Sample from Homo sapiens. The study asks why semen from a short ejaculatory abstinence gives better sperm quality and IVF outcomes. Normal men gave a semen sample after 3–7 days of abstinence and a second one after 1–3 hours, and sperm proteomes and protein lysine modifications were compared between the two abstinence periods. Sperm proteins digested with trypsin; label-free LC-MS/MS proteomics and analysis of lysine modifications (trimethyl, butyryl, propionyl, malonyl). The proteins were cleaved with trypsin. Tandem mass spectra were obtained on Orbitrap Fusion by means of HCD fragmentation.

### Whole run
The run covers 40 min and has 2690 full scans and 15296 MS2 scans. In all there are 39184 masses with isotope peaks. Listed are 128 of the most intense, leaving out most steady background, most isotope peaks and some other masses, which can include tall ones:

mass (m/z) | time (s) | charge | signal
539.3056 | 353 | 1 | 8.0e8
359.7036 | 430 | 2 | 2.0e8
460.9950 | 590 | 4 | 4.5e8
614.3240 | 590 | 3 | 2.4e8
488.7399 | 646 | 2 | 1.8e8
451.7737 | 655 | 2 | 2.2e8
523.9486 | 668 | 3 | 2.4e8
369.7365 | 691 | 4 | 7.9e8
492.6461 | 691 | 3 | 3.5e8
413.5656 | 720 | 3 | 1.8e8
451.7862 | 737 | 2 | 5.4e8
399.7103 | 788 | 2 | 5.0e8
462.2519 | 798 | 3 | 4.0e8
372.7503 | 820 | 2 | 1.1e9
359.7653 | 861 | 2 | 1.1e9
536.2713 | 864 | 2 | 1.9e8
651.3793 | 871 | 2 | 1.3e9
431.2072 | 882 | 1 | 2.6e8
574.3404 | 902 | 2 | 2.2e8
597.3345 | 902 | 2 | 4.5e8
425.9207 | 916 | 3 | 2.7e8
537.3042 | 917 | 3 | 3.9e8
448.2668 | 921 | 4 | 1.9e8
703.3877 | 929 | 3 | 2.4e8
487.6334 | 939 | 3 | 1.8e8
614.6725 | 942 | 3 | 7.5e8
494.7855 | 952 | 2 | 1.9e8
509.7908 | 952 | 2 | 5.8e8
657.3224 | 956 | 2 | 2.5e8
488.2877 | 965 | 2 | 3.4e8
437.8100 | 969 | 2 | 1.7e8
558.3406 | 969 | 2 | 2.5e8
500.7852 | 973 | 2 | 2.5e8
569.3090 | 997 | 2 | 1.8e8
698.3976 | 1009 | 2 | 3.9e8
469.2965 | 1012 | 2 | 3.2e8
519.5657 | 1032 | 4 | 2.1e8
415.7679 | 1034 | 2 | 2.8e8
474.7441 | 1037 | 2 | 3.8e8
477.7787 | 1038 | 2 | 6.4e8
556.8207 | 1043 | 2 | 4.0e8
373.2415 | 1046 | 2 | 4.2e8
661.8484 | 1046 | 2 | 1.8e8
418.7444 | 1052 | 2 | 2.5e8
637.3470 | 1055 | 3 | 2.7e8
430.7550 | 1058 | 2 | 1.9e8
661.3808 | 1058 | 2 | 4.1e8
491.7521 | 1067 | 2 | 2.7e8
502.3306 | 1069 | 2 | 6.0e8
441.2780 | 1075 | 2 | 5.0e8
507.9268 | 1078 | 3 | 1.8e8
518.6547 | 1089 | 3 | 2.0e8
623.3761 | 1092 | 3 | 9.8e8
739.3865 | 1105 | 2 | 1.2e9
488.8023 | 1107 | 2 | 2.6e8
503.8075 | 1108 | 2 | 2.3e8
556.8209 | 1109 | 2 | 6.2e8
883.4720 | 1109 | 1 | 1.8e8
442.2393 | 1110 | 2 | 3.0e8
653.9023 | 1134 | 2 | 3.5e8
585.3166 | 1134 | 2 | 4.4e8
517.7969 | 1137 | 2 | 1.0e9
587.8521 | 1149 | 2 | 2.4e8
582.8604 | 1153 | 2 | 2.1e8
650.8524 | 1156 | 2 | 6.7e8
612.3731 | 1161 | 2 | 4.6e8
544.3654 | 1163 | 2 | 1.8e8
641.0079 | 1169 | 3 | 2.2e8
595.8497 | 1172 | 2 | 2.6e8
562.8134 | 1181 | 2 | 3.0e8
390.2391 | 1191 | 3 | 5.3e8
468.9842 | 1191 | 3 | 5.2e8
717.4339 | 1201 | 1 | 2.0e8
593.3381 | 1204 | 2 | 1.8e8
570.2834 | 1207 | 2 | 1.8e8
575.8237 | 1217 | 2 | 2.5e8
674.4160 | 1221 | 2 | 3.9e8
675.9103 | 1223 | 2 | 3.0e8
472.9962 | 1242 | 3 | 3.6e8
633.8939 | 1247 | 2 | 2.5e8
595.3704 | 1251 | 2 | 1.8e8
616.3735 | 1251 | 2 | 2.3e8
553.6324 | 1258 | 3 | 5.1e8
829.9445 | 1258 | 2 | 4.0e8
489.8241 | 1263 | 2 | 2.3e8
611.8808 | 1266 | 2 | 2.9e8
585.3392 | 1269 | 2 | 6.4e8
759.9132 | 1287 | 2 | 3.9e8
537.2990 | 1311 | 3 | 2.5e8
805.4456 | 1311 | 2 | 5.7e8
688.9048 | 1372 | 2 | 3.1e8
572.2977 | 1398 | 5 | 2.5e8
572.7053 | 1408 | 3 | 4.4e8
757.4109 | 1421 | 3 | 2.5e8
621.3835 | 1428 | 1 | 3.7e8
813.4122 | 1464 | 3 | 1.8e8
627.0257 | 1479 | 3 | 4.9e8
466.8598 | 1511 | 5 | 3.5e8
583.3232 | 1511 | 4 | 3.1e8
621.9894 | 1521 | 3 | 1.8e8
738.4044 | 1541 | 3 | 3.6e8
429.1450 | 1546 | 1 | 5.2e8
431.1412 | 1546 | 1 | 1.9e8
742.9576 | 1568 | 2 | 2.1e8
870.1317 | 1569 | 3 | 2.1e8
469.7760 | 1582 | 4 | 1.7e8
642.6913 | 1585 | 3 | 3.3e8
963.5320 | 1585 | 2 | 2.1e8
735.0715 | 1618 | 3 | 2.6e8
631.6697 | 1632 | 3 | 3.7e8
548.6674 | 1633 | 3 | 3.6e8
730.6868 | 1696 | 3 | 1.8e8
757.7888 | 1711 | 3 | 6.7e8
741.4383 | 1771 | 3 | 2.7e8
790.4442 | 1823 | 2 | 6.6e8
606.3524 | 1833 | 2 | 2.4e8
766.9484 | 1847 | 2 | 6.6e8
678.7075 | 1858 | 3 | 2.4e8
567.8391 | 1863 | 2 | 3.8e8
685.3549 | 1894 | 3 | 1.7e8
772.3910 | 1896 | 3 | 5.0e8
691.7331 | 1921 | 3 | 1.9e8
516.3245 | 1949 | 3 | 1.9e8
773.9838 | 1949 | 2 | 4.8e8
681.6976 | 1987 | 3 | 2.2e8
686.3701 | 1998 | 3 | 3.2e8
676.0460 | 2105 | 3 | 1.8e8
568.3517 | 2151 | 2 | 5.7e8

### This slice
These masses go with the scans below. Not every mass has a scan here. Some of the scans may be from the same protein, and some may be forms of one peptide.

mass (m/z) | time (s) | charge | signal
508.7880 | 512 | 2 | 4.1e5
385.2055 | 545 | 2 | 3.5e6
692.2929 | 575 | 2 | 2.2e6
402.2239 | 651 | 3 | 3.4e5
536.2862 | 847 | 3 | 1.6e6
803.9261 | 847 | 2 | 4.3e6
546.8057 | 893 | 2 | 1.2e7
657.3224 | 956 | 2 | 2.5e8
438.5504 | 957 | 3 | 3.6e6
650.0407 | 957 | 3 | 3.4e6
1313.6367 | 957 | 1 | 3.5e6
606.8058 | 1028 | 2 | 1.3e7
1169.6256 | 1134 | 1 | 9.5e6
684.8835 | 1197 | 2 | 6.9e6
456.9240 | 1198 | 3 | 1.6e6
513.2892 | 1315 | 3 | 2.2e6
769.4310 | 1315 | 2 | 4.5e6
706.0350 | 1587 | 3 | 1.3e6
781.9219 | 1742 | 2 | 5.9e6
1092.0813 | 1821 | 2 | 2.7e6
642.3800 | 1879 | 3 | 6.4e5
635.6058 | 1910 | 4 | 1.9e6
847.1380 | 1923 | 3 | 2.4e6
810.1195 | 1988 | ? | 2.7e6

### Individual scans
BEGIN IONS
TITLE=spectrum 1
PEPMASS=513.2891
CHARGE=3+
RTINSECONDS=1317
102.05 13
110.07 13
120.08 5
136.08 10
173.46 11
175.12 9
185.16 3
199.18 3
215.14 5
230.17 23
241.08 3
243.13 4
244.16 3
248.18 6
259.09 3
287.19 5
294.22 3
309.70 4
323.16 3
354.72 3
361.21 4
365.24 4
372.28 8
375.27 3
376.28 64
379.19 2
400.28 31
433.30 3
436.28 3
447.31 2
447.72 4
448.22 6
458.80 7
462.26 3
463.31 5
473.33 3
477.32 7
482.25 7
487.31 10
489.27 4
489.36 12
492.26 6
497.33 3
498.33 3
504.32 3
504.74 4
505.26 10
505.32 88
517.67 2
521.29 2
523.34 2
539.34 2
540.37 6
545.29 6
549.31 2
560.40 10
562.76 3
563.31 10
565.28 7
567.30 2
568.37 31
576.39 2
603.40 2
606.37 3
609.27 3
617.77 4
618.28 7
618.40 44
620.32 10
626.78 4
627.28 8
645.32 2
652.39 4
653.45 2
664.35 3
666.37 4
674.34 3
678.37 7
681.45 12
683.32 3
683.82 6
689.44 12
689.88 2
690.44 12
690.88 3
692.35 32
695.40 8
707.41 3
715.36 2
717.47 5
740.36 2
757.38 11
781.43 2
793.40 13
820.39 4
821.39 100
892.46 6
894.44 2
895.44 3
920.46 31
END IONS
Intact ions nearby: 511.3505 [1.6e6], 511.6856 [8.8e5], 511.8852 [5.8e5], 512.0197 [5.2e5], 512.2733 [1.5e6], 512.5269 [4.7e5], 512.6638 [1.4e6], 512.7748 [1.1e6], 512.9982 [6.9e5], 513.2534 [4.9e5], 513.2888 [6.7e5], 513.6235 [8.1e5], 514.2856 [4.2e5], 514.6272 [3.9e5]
Fragment annotation:
- 102.05: imm E
- 215.14: int IE-CO
- 230.17: whole tag
- 241.08: int EE-H2O
- 243.13: int IE
- 244.16: y2-H2O^2
- 259.09: int EE
- 309.70: y3^2
- 361.21: b1
- 376.28: y1
- 462.26: b2
- 487.31: y2-H2O
- 505.32: y2
- 545.29: b3-H2O
- 563.31: b3
- 618.40: y3
- 664.35: a4
- 674.34: b4-H2O
- 692.35: b4
- 717.47: y4
- 793.40: a5
- 821.39: b5
- 892.46: a6
- 920.46: b6
Putative IDs:
1. (tmt)-MTTEEVIEK(tmt) | 99%
Protein: EF-hand calcium-binding domain-containing protein 6 (EFCAB6, Q5THR3)
Another precursor seems to contribute: (tmt)-GIPALIENDHHMNSIR (4+, m/z 512.28): y1 175.12, b2 400.28, y4 489.27, b3 497.33, b4 568.37, y5 620.32, b5 681.45, y6 757.38, y7 894.44

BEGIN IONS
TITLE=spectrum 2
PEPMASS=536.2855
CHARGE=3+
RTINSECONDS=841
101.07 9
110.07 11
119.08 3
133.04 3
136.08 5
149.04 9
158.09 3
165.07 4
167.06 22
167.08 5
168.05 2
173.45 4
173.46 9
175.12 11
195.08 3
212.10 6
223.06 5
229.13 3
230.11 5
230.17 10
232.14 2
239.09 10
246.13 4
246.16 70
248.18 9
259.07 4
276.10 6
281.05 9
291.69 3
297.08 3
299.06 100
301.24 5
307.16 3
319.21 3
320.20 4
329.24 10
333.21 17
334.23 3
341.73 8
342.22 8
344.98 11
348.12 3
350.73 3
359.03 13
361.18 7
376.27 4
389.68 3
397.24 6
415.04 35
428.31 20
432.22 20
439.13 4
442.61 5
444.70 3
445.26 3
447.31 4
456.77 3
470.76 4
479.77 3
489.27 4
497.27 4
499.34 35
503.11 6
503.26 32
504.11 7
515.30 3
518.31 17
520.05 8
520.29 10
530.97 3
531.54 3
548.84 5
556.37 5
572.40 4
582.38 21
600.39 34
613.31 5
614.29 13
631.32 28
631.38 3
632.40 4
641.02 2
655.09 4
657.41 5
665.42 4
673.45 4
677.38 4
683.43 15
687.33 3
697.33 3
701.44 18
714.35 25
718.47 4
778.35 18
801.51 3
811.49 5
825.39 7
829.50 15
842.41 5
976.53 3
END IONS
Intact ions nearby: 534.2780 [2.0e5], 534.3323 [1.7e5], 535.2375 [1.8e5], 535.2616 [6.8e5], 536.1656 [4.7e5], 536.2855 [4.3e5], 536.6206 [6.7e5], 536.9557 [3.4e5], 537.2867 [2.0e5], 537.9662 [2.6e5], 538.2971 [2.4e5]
Fragment annotation:
- 101.07: imm Q
- 158.09: y1-NH3
- 175.12: y1
- 212.10: int TQ-H2O
- 229.13: y2-NH3
- 230.11: int TQ
- 230.17: whole tag
- 246.16: y2
- 276.10: int QM(ox)
- 301.24: a1
- 307.16: y6-H2O^2
- 329.24: b1
- 361.18: y3
- 389.68: y7^2
- 428.31: b2
- 432.22: y4
- 444.70: y8-H2O^2
- 499.34: b3
- 503.26: y5
- 572.40: a4
- 582.38: b4-H2O
- 600.39: b4
- 613.31: y6-H2O
- 614.29: y6-NH3
- 631.32: y6
- 673.45: a5
- 683.43: b5-H2O
- 701.44: b5
- 714.35: y7-CH4SO
- 778.35: y7
- 801.51: a6
- 811.49: b6-H2O
- 829.50: b6
- 842.41: y8-CH4SO
- 976.53: b7
Putative IDs:
1. (tmt)-VVATTQM(ox)QAADAR | 99%
Protein: Aminopeptidase N (ANPEP, P15144)

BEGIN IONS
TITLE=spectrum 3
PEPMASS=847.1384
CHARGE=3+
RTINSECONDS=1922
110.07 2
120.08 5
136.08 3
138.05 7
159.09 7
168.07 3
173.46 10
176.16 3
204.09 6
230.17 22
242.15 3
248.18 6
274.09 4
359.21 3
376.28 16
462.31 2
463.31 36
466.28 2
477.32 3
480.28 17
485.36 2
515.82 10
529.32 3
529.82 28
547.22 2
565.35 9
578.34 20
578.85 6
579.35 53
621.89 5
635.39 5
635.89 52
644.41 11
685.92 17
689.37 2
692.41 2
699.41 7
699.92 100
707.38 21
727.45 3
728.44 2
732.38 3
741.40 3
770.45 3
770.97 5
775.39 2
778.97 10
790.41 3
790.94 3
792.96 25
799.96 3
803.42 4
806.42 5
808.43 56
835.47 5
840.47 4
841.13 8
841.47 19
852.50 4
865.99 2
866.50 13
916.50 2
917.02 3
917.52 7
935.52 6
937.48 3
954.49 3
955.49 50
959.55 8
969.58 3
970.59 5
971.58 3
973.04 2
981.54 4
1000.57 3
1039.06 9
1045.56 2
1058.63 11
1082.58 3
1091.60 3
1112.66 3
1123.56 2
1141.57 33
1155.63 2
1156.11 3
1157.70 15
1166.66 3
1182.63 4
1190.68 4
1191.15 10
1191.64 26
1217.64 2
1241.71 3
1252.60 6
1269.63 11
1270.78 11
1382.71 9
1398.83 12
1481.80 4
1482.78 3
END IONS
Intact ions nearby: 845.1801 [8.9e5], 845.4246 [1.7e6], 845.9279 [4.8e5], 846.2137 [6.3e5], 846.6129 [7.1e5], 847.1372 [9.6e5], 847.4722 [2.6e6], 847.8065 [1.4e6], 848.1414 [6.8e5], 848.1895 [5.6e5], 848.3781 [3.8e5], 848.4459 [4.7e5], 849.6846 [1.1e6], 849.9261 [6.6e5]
Fragment annotation:
- 120.08: imm F
- 159.09: imm W
- 230.17: whole tag
- 242.15: int LQ
- 359.21: b1
- 376.28: y1
- 463.31: y2
- 480.28: b4^2
- 529.82: b5^2
- 578.34: y3
- 579.35: b6^2
- 635.89: b7^2
- 689.37: y4-H2O
- 699.92: b8^2
- 707.38: y4
- 741.40: y10^2
- 790.41: y5-H2O
- 792.96: b9^2
- 808.43: y5
- 841.13: p-H2O^3
- 841.47: p-NH3^3
- 866.50: b10^2
- 917.02: b11^2
- 917.52: b11^2 M+1
- 937.48: y6-H2O
- 955.49: y6
- 959.55: b4
- 981.54: b12^2
- 1039.06: b13^2
- 1058.63: b5
- 1082.58: b14^2
- 1123.56: y7-H2O
- 1141.57: y7
- 1157.70: b6
- 1252.60: y8-NH3
- 1269.63: y8
- 1270.78: b7
- 1382.71: y9
- 1398.83: b8
Putative IDs:
1. (tmt)-ENK(tmt)EVVLQWFTEN(deam)SK(tmt) | 99%
Protein: Aminopeptidase N (ANPEP, P15144)

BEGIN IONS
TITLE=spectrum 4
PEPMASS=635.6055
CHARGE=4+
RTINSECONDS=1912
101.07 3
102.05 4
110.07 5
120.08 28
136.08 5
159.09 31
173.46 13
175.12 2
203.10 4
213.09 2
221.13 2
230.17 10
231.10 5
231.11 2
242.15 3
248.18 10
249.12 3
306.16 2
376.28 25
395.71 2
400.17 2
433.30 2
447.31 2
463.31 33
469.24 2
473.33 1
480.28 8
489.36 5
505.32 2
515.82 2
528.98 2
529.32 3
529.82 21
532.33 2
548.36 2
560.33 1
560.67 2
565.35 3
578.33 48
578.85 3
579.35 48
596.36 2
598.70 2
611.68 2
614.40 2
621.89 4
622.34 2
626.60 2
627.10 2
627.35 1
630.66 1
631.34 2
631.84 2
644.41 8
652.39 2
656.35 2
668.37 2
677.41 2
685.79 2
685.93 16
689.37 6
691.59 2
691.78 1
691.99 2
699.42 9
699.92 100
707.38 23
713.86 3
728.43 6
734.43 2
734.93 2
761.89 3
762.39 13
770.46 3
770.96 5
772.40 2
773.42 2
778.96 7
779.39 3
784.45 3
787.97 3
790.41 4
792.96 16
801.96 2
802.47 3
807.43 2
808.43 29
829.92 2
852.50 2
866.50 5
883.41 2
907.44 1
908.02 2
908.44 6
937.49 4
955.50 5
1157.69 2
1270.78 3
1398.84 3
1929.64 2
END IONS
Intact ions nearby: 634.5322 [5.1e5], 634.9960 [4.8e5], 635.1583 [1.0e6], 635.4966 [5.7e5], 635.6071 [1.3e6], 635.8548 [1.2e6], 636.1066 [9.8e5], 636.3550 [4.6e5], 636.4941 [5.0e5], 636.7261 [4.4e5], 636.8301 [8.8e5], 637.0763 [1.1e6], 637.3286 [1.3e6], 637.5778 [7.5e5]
Same neutral mass as scan 3, in a different charge state and at about the same time. Recurring here: scan 3's b9^2, b10^2, y1, y2, y3, y4, y5 and y6.
Fragment annotation:
- 101.07: imm Q
- 102.05: imm E
- 120.08: imm F
- 159.09: imm W
- 203.10: int TE-CO
- 213.09: int TE-H2O
- 221.13: int FT-CO
- 230.17: whole tag
- 231.10: int TE
- 231.11: int FT-H2O
- 242.15: int LQ
- 249.12: int FT
- 376.28: y1
- 395.71: y5-H2O^2
- 463.31: y2
- 469.24: y6-H2O^2
- 480.28: b4^2
- 529.82: b5^2
- 578.33: y3
- 579.35: b6^2
- 631.34: p-NH3^4
- 689.37: y4-H2O
- 699.92: b8^2
- 707.38: y4
- 784.45: b9-NH3^2
- 790.41: y5-H2O
- 792.96: b9^2
- 808.43: y5
- 866.50: b10^2
- 908.02: b11-H2O^2
- 937.49: y6-H2O
- 955.50: y6
- 1157.69: b6
- 1270.78: b7
- 1398.84: b8
Putative IDs:
1. (tmt)-ENK(tmt)EVVLQWFTEN(deam)SK(tmt) | 99%
Protein: Aminopeptidase N (ANPEP, P15144)

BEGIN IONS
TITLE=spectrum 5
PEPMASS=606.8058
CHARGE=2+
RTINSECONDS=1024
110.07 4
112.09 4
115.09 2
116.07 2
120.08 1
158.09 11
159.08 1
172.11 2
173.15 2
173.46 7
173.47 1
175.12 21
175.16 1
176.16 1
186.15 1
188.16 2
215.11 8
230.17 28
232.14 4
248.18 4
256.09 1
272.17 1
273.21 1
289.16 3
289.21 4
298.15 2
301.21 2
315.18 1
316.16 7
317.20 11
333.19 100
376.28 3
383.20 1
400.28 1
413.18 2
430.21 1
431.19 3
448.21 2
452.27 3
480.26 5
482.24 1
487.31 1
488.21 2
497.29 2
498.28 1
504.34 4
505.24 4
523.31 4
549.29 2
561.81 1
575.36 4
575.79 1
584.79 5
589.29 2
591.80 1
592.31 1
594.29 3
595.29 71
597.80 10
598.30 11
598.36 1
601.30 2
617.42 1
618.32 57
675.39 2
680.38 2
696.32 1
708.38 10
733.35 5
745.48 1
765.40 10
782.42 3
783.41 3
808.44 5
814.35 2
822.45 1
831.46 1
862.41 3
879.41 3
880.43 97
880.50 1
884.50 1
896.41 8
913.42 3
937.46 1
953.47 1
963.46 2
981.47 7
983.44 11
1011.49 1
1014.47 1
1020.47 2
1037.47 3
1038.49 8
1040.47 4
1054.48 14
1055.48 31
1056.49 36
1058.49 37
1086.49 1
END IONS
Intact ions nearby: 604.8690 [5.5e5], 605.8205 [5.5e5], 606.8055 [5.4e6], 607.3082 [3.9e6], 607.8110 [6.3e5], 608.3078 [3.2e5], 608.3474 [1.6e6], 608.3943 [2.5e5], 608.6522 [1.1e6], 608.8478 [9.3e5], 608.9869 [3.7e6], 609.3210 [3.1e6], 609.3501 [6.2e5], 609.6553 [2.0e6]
Fragment annotation:
- 112.09: imm R-NH3
- 158.09: y1-NH3
- 159.08: int TG
- 175.12: y1
- 215.11: y2-NH3
- 230.17: whole tag
- 232.14: y2
- 289.21: a1
- 315.18: y3-H2O
- 316.16: y3-NH3
- 317.20: b1
- 333.19: y3
- 430.21: y4-H2O
- 431.19: y4-NH3
- 448.21: y4
- 452.27: a2
- 480.26: b2
- 488.21: y5-NH3
- 505.24: y5
- 595.29: b3
- 597.80: p-H2O^2
- 598.30: p-H2O^2 M+1
- 601.30: y6-NH3
- 618.32: y6
- 680.38: a4
- 708.38: b4
- 733.35: y7
- 765.40: b5
- 862.41: b6-H2O
- 880.43: b6
- 896.41: y8
- 953.47: a7
- 963.46: b7-H2O
- 981.47: b7
- 1038.49: b8
Putative IDs:
1. (tmt)-SYDLGDTGR | 99%
Protein: EF-hand calcium-binding domain-containing protein 6 (EFCAB6, Q5THR3)

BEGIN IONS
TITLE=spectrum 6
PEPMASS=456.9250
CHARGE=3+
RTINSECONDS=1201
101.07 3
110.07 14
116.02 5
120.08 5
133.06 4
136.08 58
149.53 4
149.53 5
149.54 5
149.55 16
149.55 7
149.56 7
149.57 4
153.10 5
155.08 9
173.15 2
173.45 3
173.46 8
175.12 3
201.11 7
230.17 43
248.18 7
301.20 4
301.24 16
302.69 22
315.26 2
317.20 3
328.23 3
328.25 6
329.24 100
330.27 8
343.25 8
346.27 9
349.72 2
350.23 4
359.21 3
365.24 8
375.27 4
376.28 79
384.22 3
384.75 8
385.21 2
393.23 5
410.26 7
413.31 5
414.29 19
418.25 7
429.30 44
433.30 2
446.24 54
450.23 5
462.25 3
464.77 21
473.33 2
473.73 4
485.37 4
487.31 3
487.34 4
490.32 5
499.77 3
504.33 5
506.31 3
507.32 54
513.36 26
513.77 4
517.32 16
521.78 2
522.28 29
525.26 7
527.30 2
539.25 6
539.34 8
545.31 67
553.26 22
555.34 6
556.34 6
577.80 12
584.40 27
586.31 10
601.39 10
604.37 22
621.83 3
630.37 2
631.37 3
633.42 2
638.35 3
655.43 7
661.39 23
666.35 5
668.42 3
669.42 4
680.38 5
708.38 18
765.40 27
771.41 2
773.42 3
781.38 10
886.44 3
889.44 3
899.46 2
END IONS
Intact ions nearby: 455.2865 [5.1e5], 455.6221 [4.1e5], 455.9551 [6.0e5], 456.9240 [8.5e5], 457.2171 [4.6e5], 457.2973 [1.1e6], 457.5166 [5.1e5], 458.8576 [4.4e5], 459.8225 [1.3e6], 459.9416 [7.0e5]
Fragment annotation:
- 136.08: imm Y
- 230.17: whole tag
- 302.69: y3^2
- 317.20: b1
- 376.28: y1
- 418.25: a2
- 446.24: b2
- 507.32: y2
- 517.32: a3
- 527.30: b3-H2O
- 545.31: b3
- 604.37: y3
- 661.39: y4
- 680.38: a4
- 708.38: b4
- 765.40: b5
Putative IDs:
1. (tmt)-SEVYGPMK(tmt) | 99%
Protein: Aminopeptidase N (ANPEP, P15144)

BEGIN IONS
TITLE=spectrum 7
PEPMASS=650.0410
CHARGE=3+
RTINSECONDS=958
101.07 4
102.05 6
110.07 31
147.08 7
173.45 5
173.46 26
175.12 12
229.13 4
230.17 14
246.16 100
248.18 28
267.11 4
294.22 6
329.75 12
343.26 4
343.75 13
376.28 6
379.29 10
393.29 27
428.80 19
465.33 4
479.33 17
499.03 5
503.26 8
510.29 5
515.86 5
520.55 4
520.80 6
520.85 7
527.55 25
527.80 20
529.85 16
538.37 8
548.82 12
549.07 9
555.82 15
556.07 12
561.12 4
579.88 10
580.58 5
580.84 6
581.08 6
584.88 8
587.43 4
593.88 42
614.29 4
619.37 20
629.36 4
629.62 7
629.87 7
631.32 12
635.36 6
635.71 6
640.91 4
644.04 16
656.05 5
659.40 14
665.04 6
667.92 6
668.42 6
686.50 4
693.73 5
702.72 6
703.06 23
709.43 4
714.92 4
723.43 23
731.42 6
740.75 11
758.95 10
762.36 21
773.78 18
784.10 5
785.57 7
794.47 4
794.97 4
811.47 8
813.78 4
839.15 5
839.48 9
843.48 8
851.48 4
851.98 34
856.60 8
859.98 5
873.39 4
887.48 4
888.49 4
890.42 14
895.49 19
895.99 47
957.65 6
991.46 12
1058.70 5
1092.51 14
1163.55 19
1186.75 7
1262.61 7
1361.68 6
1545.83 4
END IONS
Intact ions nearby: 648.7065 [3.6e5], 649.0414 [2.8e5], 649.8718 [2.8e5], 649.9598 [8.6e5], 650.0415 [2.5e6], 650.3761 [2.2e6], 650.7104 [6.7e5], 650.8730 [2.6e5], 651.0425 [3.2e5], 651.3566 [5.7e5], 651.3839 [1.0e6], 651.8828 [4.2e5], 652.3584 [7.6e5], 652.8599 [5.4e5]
Relative to scan 2, this peptide measures about 341.27 Da heavier. Recurring here: scan 2's y1, y2, y5 and y6.
Fragment annotation:
- 101.07: imm Q
- 175.12: y1
- 229.13: y2-NH3
- 230.17: whole tag
- 246.16: y2
- 294.22: b1^2
- 343.75: b2^2
- 393.29: b3^2
- 428.80: b4^2
- 479.33: b5^2
- 503.26: y5
- 520.85: b6-H2O^2
- 529.85: b6^2
- 584.88: b7-H2O^2
- 587.43: b1
- 593.88: b7^2
- 614.29: y6-NH3
- 631.32: y6
- 644.04: p-H2O^3
- 659.40: b8^2
- 686.50: b2
- 714.92: b9-NH3^2
- 723.43: b9^2
- 758.95: b10^2
- 762.36: y7
- 785.57: b3
- 794.47: b11^2
- 794.97: b11^2 M+1
- 843.48: b12-NH3^2
- 851.98: b12^2
- 856.60: b4
- 873.39: y8-NH3
- 890.42: y8
- 957.65: b5
- 991.46: y9
- 1058.70: b6
- 1092.51: y10
- 1163.55: y11
- 1186.75: b7
- 1262.61: y12
- 1361.68: y13
Putative IDs:
1. (tmt)-K(tmt)VVATTQMQAADAR | 99%
Protein: Aminopeptidase N (ANPEP, P15144)

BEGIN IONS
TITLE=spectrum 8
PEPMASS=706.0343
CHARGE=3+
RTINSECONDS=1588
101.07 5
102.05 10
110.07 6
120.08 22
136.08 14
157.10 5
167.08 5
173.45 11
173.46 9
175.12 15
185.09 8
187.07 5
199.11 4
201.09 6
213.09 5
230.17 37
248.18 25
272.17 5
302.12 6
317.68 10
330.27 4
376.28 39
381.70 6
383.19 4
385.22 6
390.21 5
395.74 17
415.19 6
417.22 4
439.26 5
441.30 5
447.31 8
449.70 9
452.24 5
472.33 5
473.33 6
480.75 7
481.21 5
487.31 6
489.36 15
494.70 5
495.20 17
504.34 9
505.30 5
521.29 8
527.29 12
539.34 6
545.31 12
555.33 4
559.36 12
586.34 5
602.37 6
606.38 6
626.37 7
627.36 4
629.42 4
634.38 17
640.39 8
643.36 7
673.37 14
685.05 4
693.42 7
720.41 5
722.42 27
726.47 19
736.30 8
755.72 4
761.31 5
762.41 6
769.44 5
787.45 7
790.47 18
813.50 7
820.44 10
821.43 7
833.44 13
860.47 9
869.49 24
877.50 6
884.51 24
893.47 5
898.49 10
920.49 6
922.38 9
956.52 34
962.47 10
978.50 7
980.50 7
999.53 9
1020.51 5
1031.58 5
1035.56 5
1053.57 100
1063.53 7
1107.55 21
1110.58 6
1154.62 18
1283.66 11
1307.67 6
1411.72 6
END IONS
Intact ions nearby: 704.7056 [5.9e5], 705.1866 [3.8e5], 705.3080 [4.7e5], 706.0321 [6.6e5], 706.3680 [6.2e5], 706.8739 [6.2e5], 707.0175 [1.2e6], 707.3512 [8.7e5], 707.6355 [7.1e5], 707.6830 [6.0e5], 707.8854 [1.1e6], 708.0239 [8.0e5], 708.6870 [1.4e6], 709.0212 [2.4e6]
Fragment annotation:
- 102.05: imm E
- 120.08: imm F
- 136.08: imm Y
- 175.12: y1
- 230.17: whole tag
- 317.68: b3^2
- 381.70: b5^2
- 417.22: b6^2
- 441.30: b2-CH4SO
- 472.33: y4
- 505.30: b2
- 527.29: y9^2
- 559.36: y5
- 722.42: y6
- 762.41: b5
- 769.44: b6-CH4SO
- 833.44: b6
- 869.49: y7
- 898.49: b7-CH4SO
- 956.52: y8
- 962.47: b7
- 999.53: b8-CH4SO
- 1035.56: y9-H2O
- 1053.57: y9
- 1063.53: b8
- 1154.62: y10
- 1283.66: y11
- 1411.72: y13
Putative IDs:
1. M(ox)K(tmt)EAGAETPSFYSALLR | 99%
Protein: EF-hand calcium-binding domain-containing protein 6 (EFCAB6, Q5THR3)

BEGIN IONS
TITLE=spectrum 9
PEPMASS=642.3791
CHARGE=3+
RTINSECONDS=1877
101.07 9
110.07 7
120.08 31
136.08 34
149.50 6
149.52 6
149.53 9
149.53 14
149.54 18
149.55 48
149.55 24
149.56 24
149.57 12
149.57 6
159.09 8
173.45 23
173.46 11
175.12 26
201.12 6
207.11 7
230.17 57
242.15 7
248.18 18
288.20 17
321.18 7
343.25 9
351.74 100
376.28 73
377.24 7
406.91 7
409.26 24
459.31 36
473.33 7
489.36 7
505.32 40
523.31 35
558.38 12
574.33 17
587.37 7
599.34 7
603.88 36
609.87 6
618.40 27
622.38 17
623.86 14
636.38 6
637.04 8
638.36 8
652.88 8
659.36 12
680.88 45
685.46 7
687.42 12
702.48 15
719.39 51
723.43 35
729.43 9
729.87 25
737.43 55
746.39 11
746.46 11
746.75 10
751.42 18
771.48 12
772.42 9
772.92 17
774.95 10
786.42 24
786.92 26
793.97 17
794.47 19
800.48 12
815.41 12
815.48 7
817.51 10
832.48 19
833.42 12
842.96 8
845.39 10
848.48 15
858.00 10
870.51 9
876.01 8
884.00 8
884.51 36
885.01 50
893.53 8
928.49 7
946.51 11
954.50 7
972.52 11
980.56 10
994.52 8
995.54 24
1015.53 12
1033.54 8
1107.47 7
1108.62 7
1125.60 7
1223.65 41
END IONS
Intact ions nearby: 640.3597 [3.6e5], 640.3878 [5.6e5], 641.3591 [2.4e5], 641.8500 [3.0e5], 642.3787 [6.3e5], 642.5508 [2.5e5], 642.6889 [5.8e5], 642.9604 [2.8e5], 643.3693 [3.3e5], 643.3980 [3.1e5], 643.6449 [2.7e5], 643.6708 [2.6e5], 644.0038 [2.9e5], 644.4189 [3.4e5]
Fragment annotation:
- 120.08: imm F
- 136.08: imm Y
- 175.12: y1
- 230.17: whole tag
- 351.74: y4^2
- 377.24: b1
- 409.26: y5^2
- 603.88: y8^2
- 636.38: p-H2O^3
- 652.88: y9-NH3^2
- 685.46: y4-NH3
- 702.48: y4
- 719.39: b5
- 737.43: y11-H2O^2
- 774.95: y12^2
- 800.48: y5-NH3
- 817.51: y5
- 832.48: b6
- 876.01: b12^2
- 995.54: b7
- 1108.62: b8
- 1223.65: b9
Putative IDs:
1. (tmt)-FGGIDLYIN(deam)GIK(tmt)R | 98%
Protein: EF-hand calcium-binding domain-containing protein 6 (EFCAB6, Q5THR3)

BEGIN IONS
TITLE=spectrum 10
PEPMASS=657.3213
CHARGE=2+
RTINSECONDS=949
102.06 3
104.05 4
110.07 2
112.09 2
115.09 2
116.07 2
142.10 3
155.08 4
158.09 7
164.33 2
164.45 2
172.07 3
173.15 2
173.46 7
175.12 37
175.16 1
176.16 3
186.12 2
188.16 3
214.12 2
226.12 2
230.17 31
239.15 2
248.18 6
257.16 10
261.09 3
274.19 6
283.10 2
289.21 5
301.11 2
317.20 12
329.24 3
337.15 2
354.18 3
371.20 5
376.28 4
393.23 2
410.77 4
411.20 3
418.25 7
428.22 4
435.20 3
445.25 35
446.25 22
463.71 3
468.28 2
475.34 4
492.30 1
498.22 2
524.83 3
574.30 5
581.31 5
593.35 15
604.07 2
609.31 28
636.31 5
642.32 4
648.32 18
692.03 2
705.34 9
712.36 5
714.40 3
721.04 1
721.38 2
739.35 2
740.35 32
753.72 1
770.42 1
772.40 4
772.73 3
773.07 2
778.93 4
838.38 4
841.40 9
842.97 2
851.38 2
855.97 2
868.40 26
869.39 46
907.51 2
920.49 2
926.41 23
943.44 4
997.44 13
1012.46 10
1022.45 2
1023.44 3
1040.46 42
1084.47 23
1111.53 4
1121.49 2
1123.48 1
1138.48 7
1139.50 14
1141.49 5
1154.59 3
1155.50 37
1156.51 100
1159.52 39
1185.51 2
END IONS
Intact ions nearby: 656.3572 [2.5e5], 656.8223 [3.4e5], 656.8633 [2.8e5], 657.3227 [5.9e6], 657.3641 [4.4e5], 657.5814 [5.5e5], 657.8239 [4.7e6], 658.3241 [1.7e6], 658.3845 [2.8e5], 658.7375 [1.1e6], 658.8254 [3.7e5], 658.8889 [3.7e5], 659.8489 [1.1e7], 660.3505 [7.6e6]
Fragment annotation:
- 102.06: imm E
- 104.05: imm M
- 112.09: imm R-NH3
- 158.09: y1-NH3
- 172.07: int GN
- 175.12: y1
- 186.12: int NV-CO
- 214.12: int NV
- 230.17: whole tag
- 257.16: y2-NH3
- 261.09: int ME
- 274.19: y2
- 283.10: int EGN-H2O
- 289.21: a1
- 301.11: int EGN
- 317.20: b1
- 371.20: y3-NH3
- 418.25: a2
- 428.22: y4-NH3
- 445.25: y4
- 446.25: b2
- 574.30: y5
- 581.31: a3
- 609.31: b3
- 648.32: p-H2O^2
- 705.34: y6
- 712.36: a4
- 740.35: b4
- 841.40: a5
- 851.38: b5-H2O
- 868.40: y7
- 869.39: b5
- 926.41: b6
- 997.44: y8
- 1012.46: a7
- 1022.45: b7-H2O
- 1040.46: b7
Putative IDs:
1. (tmt)-SEYMEGNVR | 99%
Protein: Aminopeptidase N (ANPEP, P15144)

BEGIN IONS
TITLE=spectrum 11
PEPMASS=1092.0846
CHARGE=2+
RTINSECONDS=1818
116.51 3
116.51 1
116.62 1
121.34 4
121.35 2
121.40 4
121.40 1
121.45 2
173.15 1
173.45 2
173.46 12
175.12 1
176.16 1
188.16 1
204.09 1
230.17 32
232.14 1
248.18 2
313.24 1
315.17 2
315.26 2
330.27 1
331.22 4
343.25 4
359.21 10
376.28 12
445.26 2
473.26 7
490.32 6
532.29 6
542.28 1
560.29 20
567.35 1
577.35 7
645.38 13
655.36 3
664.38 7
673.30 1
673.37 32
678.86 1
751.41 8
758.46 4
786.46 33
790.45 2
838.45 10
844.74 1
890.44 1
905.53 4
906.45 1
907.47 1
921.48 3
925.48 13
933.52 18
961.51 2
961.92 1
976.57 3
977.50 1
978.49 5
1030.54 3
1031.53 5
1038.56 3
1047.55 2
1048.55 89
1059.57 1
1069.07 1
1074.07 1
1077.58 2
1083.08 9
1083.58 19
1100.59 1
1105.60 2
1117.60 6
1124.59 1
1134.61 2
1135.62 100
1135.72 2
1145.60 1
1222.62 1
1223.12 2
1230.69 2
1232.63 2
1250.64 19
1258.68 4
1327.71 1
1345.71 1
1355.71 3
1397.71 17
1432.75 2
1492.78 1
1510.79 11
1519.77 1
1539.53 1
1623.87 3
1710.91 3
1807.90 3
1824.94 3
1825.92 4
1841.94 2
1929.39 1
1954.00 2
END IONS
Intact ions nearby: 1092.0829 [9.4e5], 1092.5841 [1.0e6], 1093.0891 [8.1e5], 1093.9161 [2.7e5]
Fragment annotation:
- 230.17: whole tag
- 315.17: int NSL
- 331.22: a1
- 359.21: b1
- 376.28: y1
- 445.26: a2
- 473.26: b2
- 490.32: y2
- 532.29: a3
- 542.28: b3-H2O
- 560.29: b3
- 577.35: y3
- 645.38: a4
- 655.36: b4-H2O
- 664.38: y4
- 673.37: b4
- 751.41: y5
- 758.46: a5
- 786.46: b5
- 838.45: y6
- 905.53: a6
- 907.47: y7-H2O
- 925.48: y7
- 933.52: b6
- 1030.54: b7-H2O
- 1031.53: b7-NH3
- 1038.56: y8
- 1048.55: b7
- 1083.08: p-H2O^2
- 1083.58: p-NH3^2
- 1117.60: y9-H2O
- 1135.62: y9
- 1145.60: b8
- 1230.69: a9
- 1232.63: y10-H2O
- 1250.64: y10
- 1258.68: b9
- 1327.71: b10-H2O
- 1345.71: b10
- 1397.71: y11
- 1432.75: b11
- 1492.78: y12-H2O
- 1510.79: y12
- 1623.87: y13
- 1710.91: y14
- 1807.90: b15
Putative IDs:
1. (tmt)-ENSLLFDPLSSSSSNK(tmt) | 99%
Protein: Aminopeptidase N (ANPEP, P15144)

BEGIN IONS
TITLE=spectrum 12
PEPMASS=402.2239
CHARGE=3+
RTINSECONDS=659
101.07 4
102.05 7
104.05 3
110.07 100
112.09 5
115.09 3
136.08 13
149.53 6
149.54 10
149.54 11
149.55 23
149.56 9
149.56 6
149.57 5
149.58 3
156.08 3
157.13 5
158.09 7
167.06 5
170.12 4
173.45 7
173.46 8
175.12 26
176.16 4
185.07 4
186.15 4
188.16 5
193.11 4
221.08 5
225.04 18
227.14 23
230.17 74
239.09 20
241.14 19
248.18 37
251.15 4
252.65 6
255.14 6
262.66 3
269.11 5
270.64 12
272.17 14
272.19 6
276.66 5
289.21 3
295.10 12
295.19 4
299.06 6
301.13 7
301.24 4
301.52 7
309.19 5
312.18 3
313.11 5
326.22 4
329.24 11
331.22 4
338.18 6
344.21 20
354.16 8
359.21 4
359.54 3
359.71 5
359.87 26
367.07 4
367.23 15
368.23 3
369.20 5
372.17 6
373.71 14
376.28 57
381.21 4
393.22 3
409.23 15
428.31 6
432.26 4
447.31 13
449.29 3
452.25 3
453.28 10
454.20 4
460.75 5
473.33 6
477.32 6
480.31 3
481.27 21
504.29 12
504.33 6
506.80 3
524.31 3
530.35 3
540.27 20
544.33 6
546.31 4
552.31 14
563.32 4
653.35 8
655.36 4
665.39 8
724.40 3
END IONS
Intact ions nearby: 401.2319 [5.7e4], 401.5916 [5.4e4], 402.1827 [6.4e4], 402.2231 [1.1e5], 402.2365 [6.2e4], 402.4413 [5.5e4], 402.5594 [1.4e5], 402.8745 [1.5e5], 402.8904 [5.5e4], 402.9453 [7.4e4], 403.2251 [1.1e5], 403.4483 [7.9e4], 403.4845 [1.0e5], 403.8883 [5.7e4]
Fragment annotation:
- 104.05: imm M
- 110.07: imm H
- 112.09: imm R-NH3
- 158.09: y1-NH3
- 175.12: y1
- 230.17: whole tag
- 241.14: b2^2
- 255.14: y2-NH3
- 270.64: y4^2
- 272.17: y2
- 276.66: b3^2
- 344.21: b1
- 393.22: b5-NH3^2
- 453.28: a2
- 481.27: b2
- 524.31: a3
- 540.27: y4
- 552.31: b3
- 653.35: y5
- 665.39: b4
- 724.40: y6
Putative IDs:
1. (tmt)-NHALHMPR | 98%
Protein: Protein phosphatase 1 regulatory subunit 3D (PPP1R3D, O95685)

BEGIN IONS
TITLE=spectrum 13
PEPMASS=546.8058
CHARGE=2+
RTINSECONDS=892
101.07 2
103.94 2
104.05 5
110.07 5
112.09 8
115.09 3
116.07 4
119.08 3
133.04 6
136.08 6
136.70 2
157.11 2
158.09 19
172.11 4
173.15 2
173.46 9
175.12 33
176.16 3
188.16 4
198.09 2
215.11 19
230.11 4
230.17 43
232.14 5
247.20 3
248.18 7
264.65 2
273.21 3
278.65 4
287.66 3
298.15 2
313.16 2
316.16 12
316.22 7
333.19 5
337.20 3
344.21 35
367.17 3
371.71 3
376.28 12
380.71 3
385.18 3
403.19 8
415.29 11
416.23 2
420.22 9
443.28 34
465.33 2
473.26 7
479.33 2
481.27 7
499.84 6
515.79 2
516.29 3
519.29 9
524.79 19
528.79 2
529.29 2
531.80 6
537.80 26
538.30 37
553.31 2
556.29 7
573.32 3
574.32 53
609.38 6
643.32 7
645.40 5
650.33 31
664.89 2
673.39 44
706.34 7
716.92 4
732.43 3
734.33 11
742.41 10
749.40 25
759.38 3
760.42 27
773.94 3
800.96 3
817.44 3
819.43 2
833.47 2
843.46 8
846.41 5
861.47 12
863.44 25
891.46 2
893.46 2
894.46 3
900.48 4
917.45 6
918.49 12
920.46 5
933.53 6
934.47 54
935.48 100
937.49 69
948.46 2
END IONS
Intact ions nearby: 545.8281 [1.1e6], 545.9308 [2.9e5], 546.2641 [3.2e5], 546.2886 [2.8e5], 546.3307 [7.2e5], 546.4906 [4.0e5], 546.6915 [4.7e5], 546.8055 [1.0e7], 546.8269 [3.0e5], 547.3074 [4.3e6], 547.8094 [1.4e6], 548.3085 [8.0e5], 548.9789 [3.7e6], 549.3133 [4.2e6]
Fragment annotation:
- 104.05: imm M
- 112.09: imm R-NH3
- 157.11: y1-H2O
- 158.09: y1-NH3
- 175.12: y1
- 215.11: y2-NH3
- 230.17: whole tag
- 232.14: y2
- 316.16: y3-NH3
- 316.22: a1
- 333.19: y3
- 344.21: b1
- 403.19: y4-NH3
- 415.29: a2
- 420.22: y4
- 443.28: b2
- 519.29: y5
- 537.80: p-H2O^2
- 538.30: p-NH3^2
- 574.32: b3
- 645.40: a4
- 650.33: y6
- 673.39: b4
- 732.43: a5
- 742.41: b5-H2O
- 749.40: y7
- 760.42: b5
- 833.47: a6
- 843.46: b6-H2O
- 861.47: b6
- 900.48: b7-H2O
- 918.49: b7
Putative IDs:
1. (tmt)-NVMVSTGR | 99%
Protein: Tubulin gamma-2 chain (TUBG2, Q9NRH3) (or a close relative)

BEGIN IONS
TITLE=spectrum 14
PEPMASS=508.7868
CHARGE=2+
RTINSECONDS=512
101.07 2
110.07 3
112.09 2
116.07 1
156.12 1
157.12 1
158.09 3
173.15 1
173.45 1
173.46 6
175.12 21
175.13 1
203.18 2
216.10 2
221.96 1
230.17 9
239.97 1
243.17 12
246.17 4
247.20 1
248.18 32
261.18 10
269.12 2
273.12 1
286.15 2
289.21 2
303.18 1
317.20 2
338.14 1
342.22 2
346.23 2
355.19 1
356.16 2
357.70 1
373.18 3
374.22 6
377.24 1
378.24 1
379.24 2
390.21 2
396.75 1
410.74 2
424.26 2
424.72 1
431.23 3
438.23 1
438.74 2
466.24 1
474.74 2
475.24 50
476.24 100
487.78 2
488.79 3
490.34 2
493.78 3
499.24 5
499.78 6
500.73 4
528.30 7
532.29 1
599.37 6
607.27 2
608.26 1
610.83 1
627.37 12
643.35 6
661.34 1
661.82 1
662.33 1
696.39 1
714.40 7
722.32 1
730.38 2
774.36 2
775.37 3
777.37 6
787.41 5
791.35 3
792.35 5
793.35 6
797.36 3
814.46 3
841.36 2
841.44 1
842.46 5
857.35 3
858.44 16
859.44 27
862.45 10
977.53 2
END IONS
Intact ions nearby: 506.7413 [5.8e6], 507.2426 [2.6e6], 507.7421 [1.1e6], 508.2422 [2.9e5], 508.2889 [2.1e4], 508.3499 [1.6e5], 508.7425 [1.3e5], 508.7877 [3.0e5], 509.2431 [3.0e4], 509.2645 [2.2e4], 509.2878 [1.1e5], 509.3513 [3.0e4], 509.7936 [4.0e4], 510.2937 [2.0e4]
Fragment annotation:
- 101.07: imm Q
- 112.09: imm R-NH3
- 158.09: y1-NH3
- 175.12: y1
- 230.17: whole tag
- 286.15: y2-NH3
- 303.18: y2
- 346.23: a2
- 373.18: y3-NH3
- 374.22: b2
- 390.21: y3
- 499.78: p-H2O^2
- 528.30: b4
- 599.37: a5
- 627.37: b5
- 643.35: y6
- 696.39: b6-H2O
- 714.40: b6
- 730.38: y7
- 814.46: a7
- 842.46: b7
Putative IDs:
1. (tmt)-GSPGVSQR | 99%
Protein: TBC1 domain family member 1 (TBC1D1, Q86TI0)

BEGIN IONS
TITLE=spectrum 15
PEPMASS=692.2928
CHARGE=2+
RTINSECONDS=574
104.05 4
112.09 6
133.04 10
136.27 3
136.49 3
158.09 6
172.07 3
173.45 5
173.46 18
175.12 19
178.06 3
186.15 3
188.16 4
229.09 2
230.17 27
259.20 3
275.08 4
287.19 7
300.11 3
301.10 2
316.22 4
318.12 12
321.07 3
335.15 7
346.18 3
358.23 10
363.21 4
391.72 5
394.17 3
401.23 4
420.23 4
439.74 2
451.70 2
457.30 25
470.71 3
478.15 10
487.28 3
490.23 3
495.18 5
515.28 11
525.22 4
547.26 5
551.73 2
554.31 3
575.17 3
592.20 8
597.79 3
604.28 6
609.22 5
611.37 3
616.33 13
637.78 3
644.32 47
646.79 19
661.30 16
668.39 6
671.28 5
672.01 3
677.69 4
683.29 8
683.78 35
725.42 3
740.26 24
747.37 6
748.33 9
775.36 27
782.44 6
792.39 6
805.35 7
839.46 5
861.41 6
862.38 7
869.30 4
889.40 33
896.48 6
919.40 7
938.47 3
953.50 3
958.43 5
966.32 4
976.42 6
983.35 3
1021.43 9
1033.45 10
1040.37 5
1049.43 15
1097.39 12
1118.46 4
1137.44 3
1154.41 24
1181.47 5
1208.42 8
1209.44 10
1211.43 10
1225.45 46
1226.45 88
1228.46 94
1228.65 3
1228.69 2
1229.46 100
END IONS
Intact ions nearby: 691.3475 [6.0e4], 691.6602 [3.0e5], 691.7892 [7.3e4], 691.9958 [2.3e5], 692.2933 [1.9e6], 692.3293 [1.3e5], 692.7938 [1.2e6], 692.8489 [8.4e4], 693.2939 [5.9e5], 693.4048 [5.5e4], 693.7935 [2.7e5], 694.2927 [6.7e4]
Fragment annotation:
- 104.05: imm M
- 112.09: imm R-NH3
- 133.04: imm C(cam)
- 158.09: y1-NH3
- 175.12: y1
- 229.09: int GGN
- 230.17: whole tag
- 259.20: a1
- 287.19: b1
- 316.22: a2
- 318.12: y2-NH3
- 335.15: y2
- 401.23: b3
- 478.15: y3-NH3
- 487.28: a4
- 495.18: y3
- 515.28: b4
- 592.20: y4-NH3
- 609.22: y4
- 616.33: a5
- 644.32: b5
- 683.29: p-H2O^2
- 683.78: p-NH3^2
- 740.26: y5
- 747.37: a6
- 775.36: b6
- 861.41: a7
- 869.30: y6
- 889.40: b7
- 966.32: y7-NH3
- 983.35: y7
- 1021.43: a8
- 1040.37: y8
- 1049.43: b8
- 1097.39: y9
Putative IDs:
1. (tmt)-GGGNEMNC(cam)C(cam)R | 99%
Protein: EF-hand calcium-binding domain-containing protein 6 (EFCAB6, Q5THR3)

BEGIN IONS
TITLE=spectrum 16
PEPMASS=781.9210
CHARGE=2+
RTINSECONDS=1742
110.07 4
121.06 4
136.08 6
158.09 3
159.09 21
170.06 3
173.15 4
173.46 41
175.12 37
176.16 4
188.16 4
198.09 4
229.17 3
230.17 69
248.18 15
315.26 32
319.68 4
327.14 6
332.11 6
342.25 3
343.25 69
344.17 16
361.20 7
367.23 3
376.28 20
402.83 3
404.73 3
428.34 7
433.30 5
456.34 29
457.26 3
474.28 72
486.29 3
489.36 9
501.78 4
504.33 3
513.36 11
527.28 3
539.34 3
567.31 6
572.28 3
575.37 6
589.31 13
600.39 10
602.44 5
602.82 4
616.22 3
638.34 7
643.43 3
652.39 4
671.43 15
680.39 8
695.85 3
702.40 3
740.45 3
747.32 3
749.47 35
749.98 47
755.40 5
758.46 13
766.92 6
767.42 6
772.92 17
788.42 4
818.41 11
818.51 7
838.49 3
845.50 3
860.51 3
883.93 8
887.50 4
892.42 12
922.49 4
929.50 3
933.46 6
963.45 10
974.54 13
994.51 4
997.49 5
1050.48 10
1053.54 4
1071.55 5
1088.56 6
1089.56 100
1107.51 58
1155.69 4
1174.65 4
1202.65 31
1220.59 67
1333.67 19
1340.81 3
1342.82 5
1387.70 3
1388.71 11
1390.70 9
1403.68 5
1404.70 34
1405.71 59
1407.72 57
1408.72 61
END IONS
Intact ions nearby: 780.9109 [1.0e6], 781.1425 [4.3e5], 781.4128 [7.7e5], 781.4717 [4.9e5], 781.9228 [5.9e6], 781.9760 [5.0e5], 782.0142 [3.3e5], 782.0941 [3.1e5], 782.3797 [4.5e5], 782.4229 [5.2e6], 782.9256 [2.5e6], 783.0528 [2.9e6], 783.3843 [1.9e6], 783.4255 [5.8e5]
Fragment annotation:
- 158.09: y1-NH3
- 159.09: imm W
- 175.12: y1
- 230.17: whole tag
- 315.26: a1
- 332.11: int SED
- 343.25: b1
- 344.17: y2-NH3
- 361.20: y2
- 428.34: a2
- 456.34: b2
- 457.26: y3-NH3
- 474.28: y3
- 513.36: b3
- 572.28: y4-NH3
- 589.31: y4
- 600.39: b4
- 643.43: a5
- 671.43: b5
- 740.45: b6-H2O
- 758.46: b6
- 772.92: p-H2O^2
- 845.50: b7
- 892.42: y7
- 963.45: y8
- 974.54: b8
- 1050.48: y9
- 1071.55: b9-H2O
- 1089.56: b9
- 1107.51: y10
- 1174.65: a10
- 1202.65: b10
- 1220.59: y11
Putative IDs:
1. (tmt)-LLGSASSEDIWR | 99%
Protein: EF-hand calcium-binding domain-containing protein 6 (EFCAB6, Q5THR3)

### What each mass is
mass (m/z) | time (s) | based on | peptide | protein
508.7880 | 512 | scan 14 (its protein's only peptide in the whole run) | (tmt)-GSPGVSQR | TBC1D1 (rests on one peptide)
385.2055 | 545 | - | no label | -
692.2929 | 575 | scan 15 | (tmt)-GGGNEMNC(cam)C(cam)R | EFCAB6
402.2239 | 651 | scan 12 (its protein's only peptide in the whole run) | (tmt)-NHALHMPR | PPP1R3D (rests on one peptide)
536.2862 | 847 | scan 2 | (tmt)-VVATTQM(ox)QAADAR | ANPEP
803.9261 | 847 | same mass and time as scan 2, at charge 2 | (tmt)-VVATTQM(ox)QAADAR | ANPEP
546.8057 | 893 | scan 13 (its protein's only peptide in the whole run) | (tmt)-NVMVSTGR | TUBG2 (or a close relative) (rests on one peptide)
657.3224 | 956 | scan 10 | (tmt)-SEYMEGNVR | ANPEP
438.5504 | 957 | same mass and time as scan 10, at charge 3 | (tmt)-SEYMEGNVR | ANPEP
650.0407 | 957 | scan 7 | (tmt)-K(tmt)VVATTQMQAADAR | ANPEP
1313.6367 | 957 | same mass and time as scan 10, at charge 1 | (tmt)-SEYMEGNVR | ANPEP
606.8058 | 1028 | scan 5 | (tmt)-SYDLGDTGR | EFCAB6
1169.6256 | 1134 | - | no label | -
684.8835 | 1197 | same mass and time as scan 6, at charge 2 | (tmt)-SEVYGPMK(tmt) | ANPEP
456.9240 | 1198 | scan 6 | (tmt)-SEVYGPMK(tmt) | ANPEP
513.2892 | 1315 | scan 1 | (tmt)-MTTEEVIEK(tmt) | EFCAB6
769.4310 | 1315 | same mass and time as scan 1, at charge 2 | (tmt)-MTTEEVIEK(tmt) | EFCAB6
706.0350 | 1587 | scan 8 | M(ox)K(tmt)EAGAETPSFYSALLR | EFCAB6
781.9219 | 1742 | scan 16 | (tmt)-LLGSASSEDIWR | EFCAB6
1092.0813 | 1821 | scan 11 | (tmt)-ENSLLFDPLSSSSSNK(tmt) | ANPEP
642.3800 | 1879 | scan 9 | (tmt)-FGGIDLYIN(deam)GIK(tmt)R | EFCAB6
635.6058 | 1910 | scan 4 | (tmt)-ENK(tmt)EVVLQWFTEN(deam)SK(tmt) | ANPEP
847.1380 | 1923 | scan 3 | (tmt)-ENK(tmt)EVVLQWFTEN(deam)SK(tmt) | ANPEP
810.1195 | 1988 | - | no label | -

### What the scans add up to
- Scans 1, 5, 8, 9, 15 and 16: 6 peptides of EF-hand calcium-binding domain-containing protein 6 (EFCAB6, Q5THR3). These scans cover residues 135-157, 269-280, 515-523, 619-627 and 1411-1427 of its 1501 residues.
- Scans 2, 3, 4, 6, 7, 10 and 11: 6 peptides of Aminopeptidase N (ANPEP, P15144). These scans cover residues 196-218, 364-379, 712-719 and 953-967 of its 967 residues.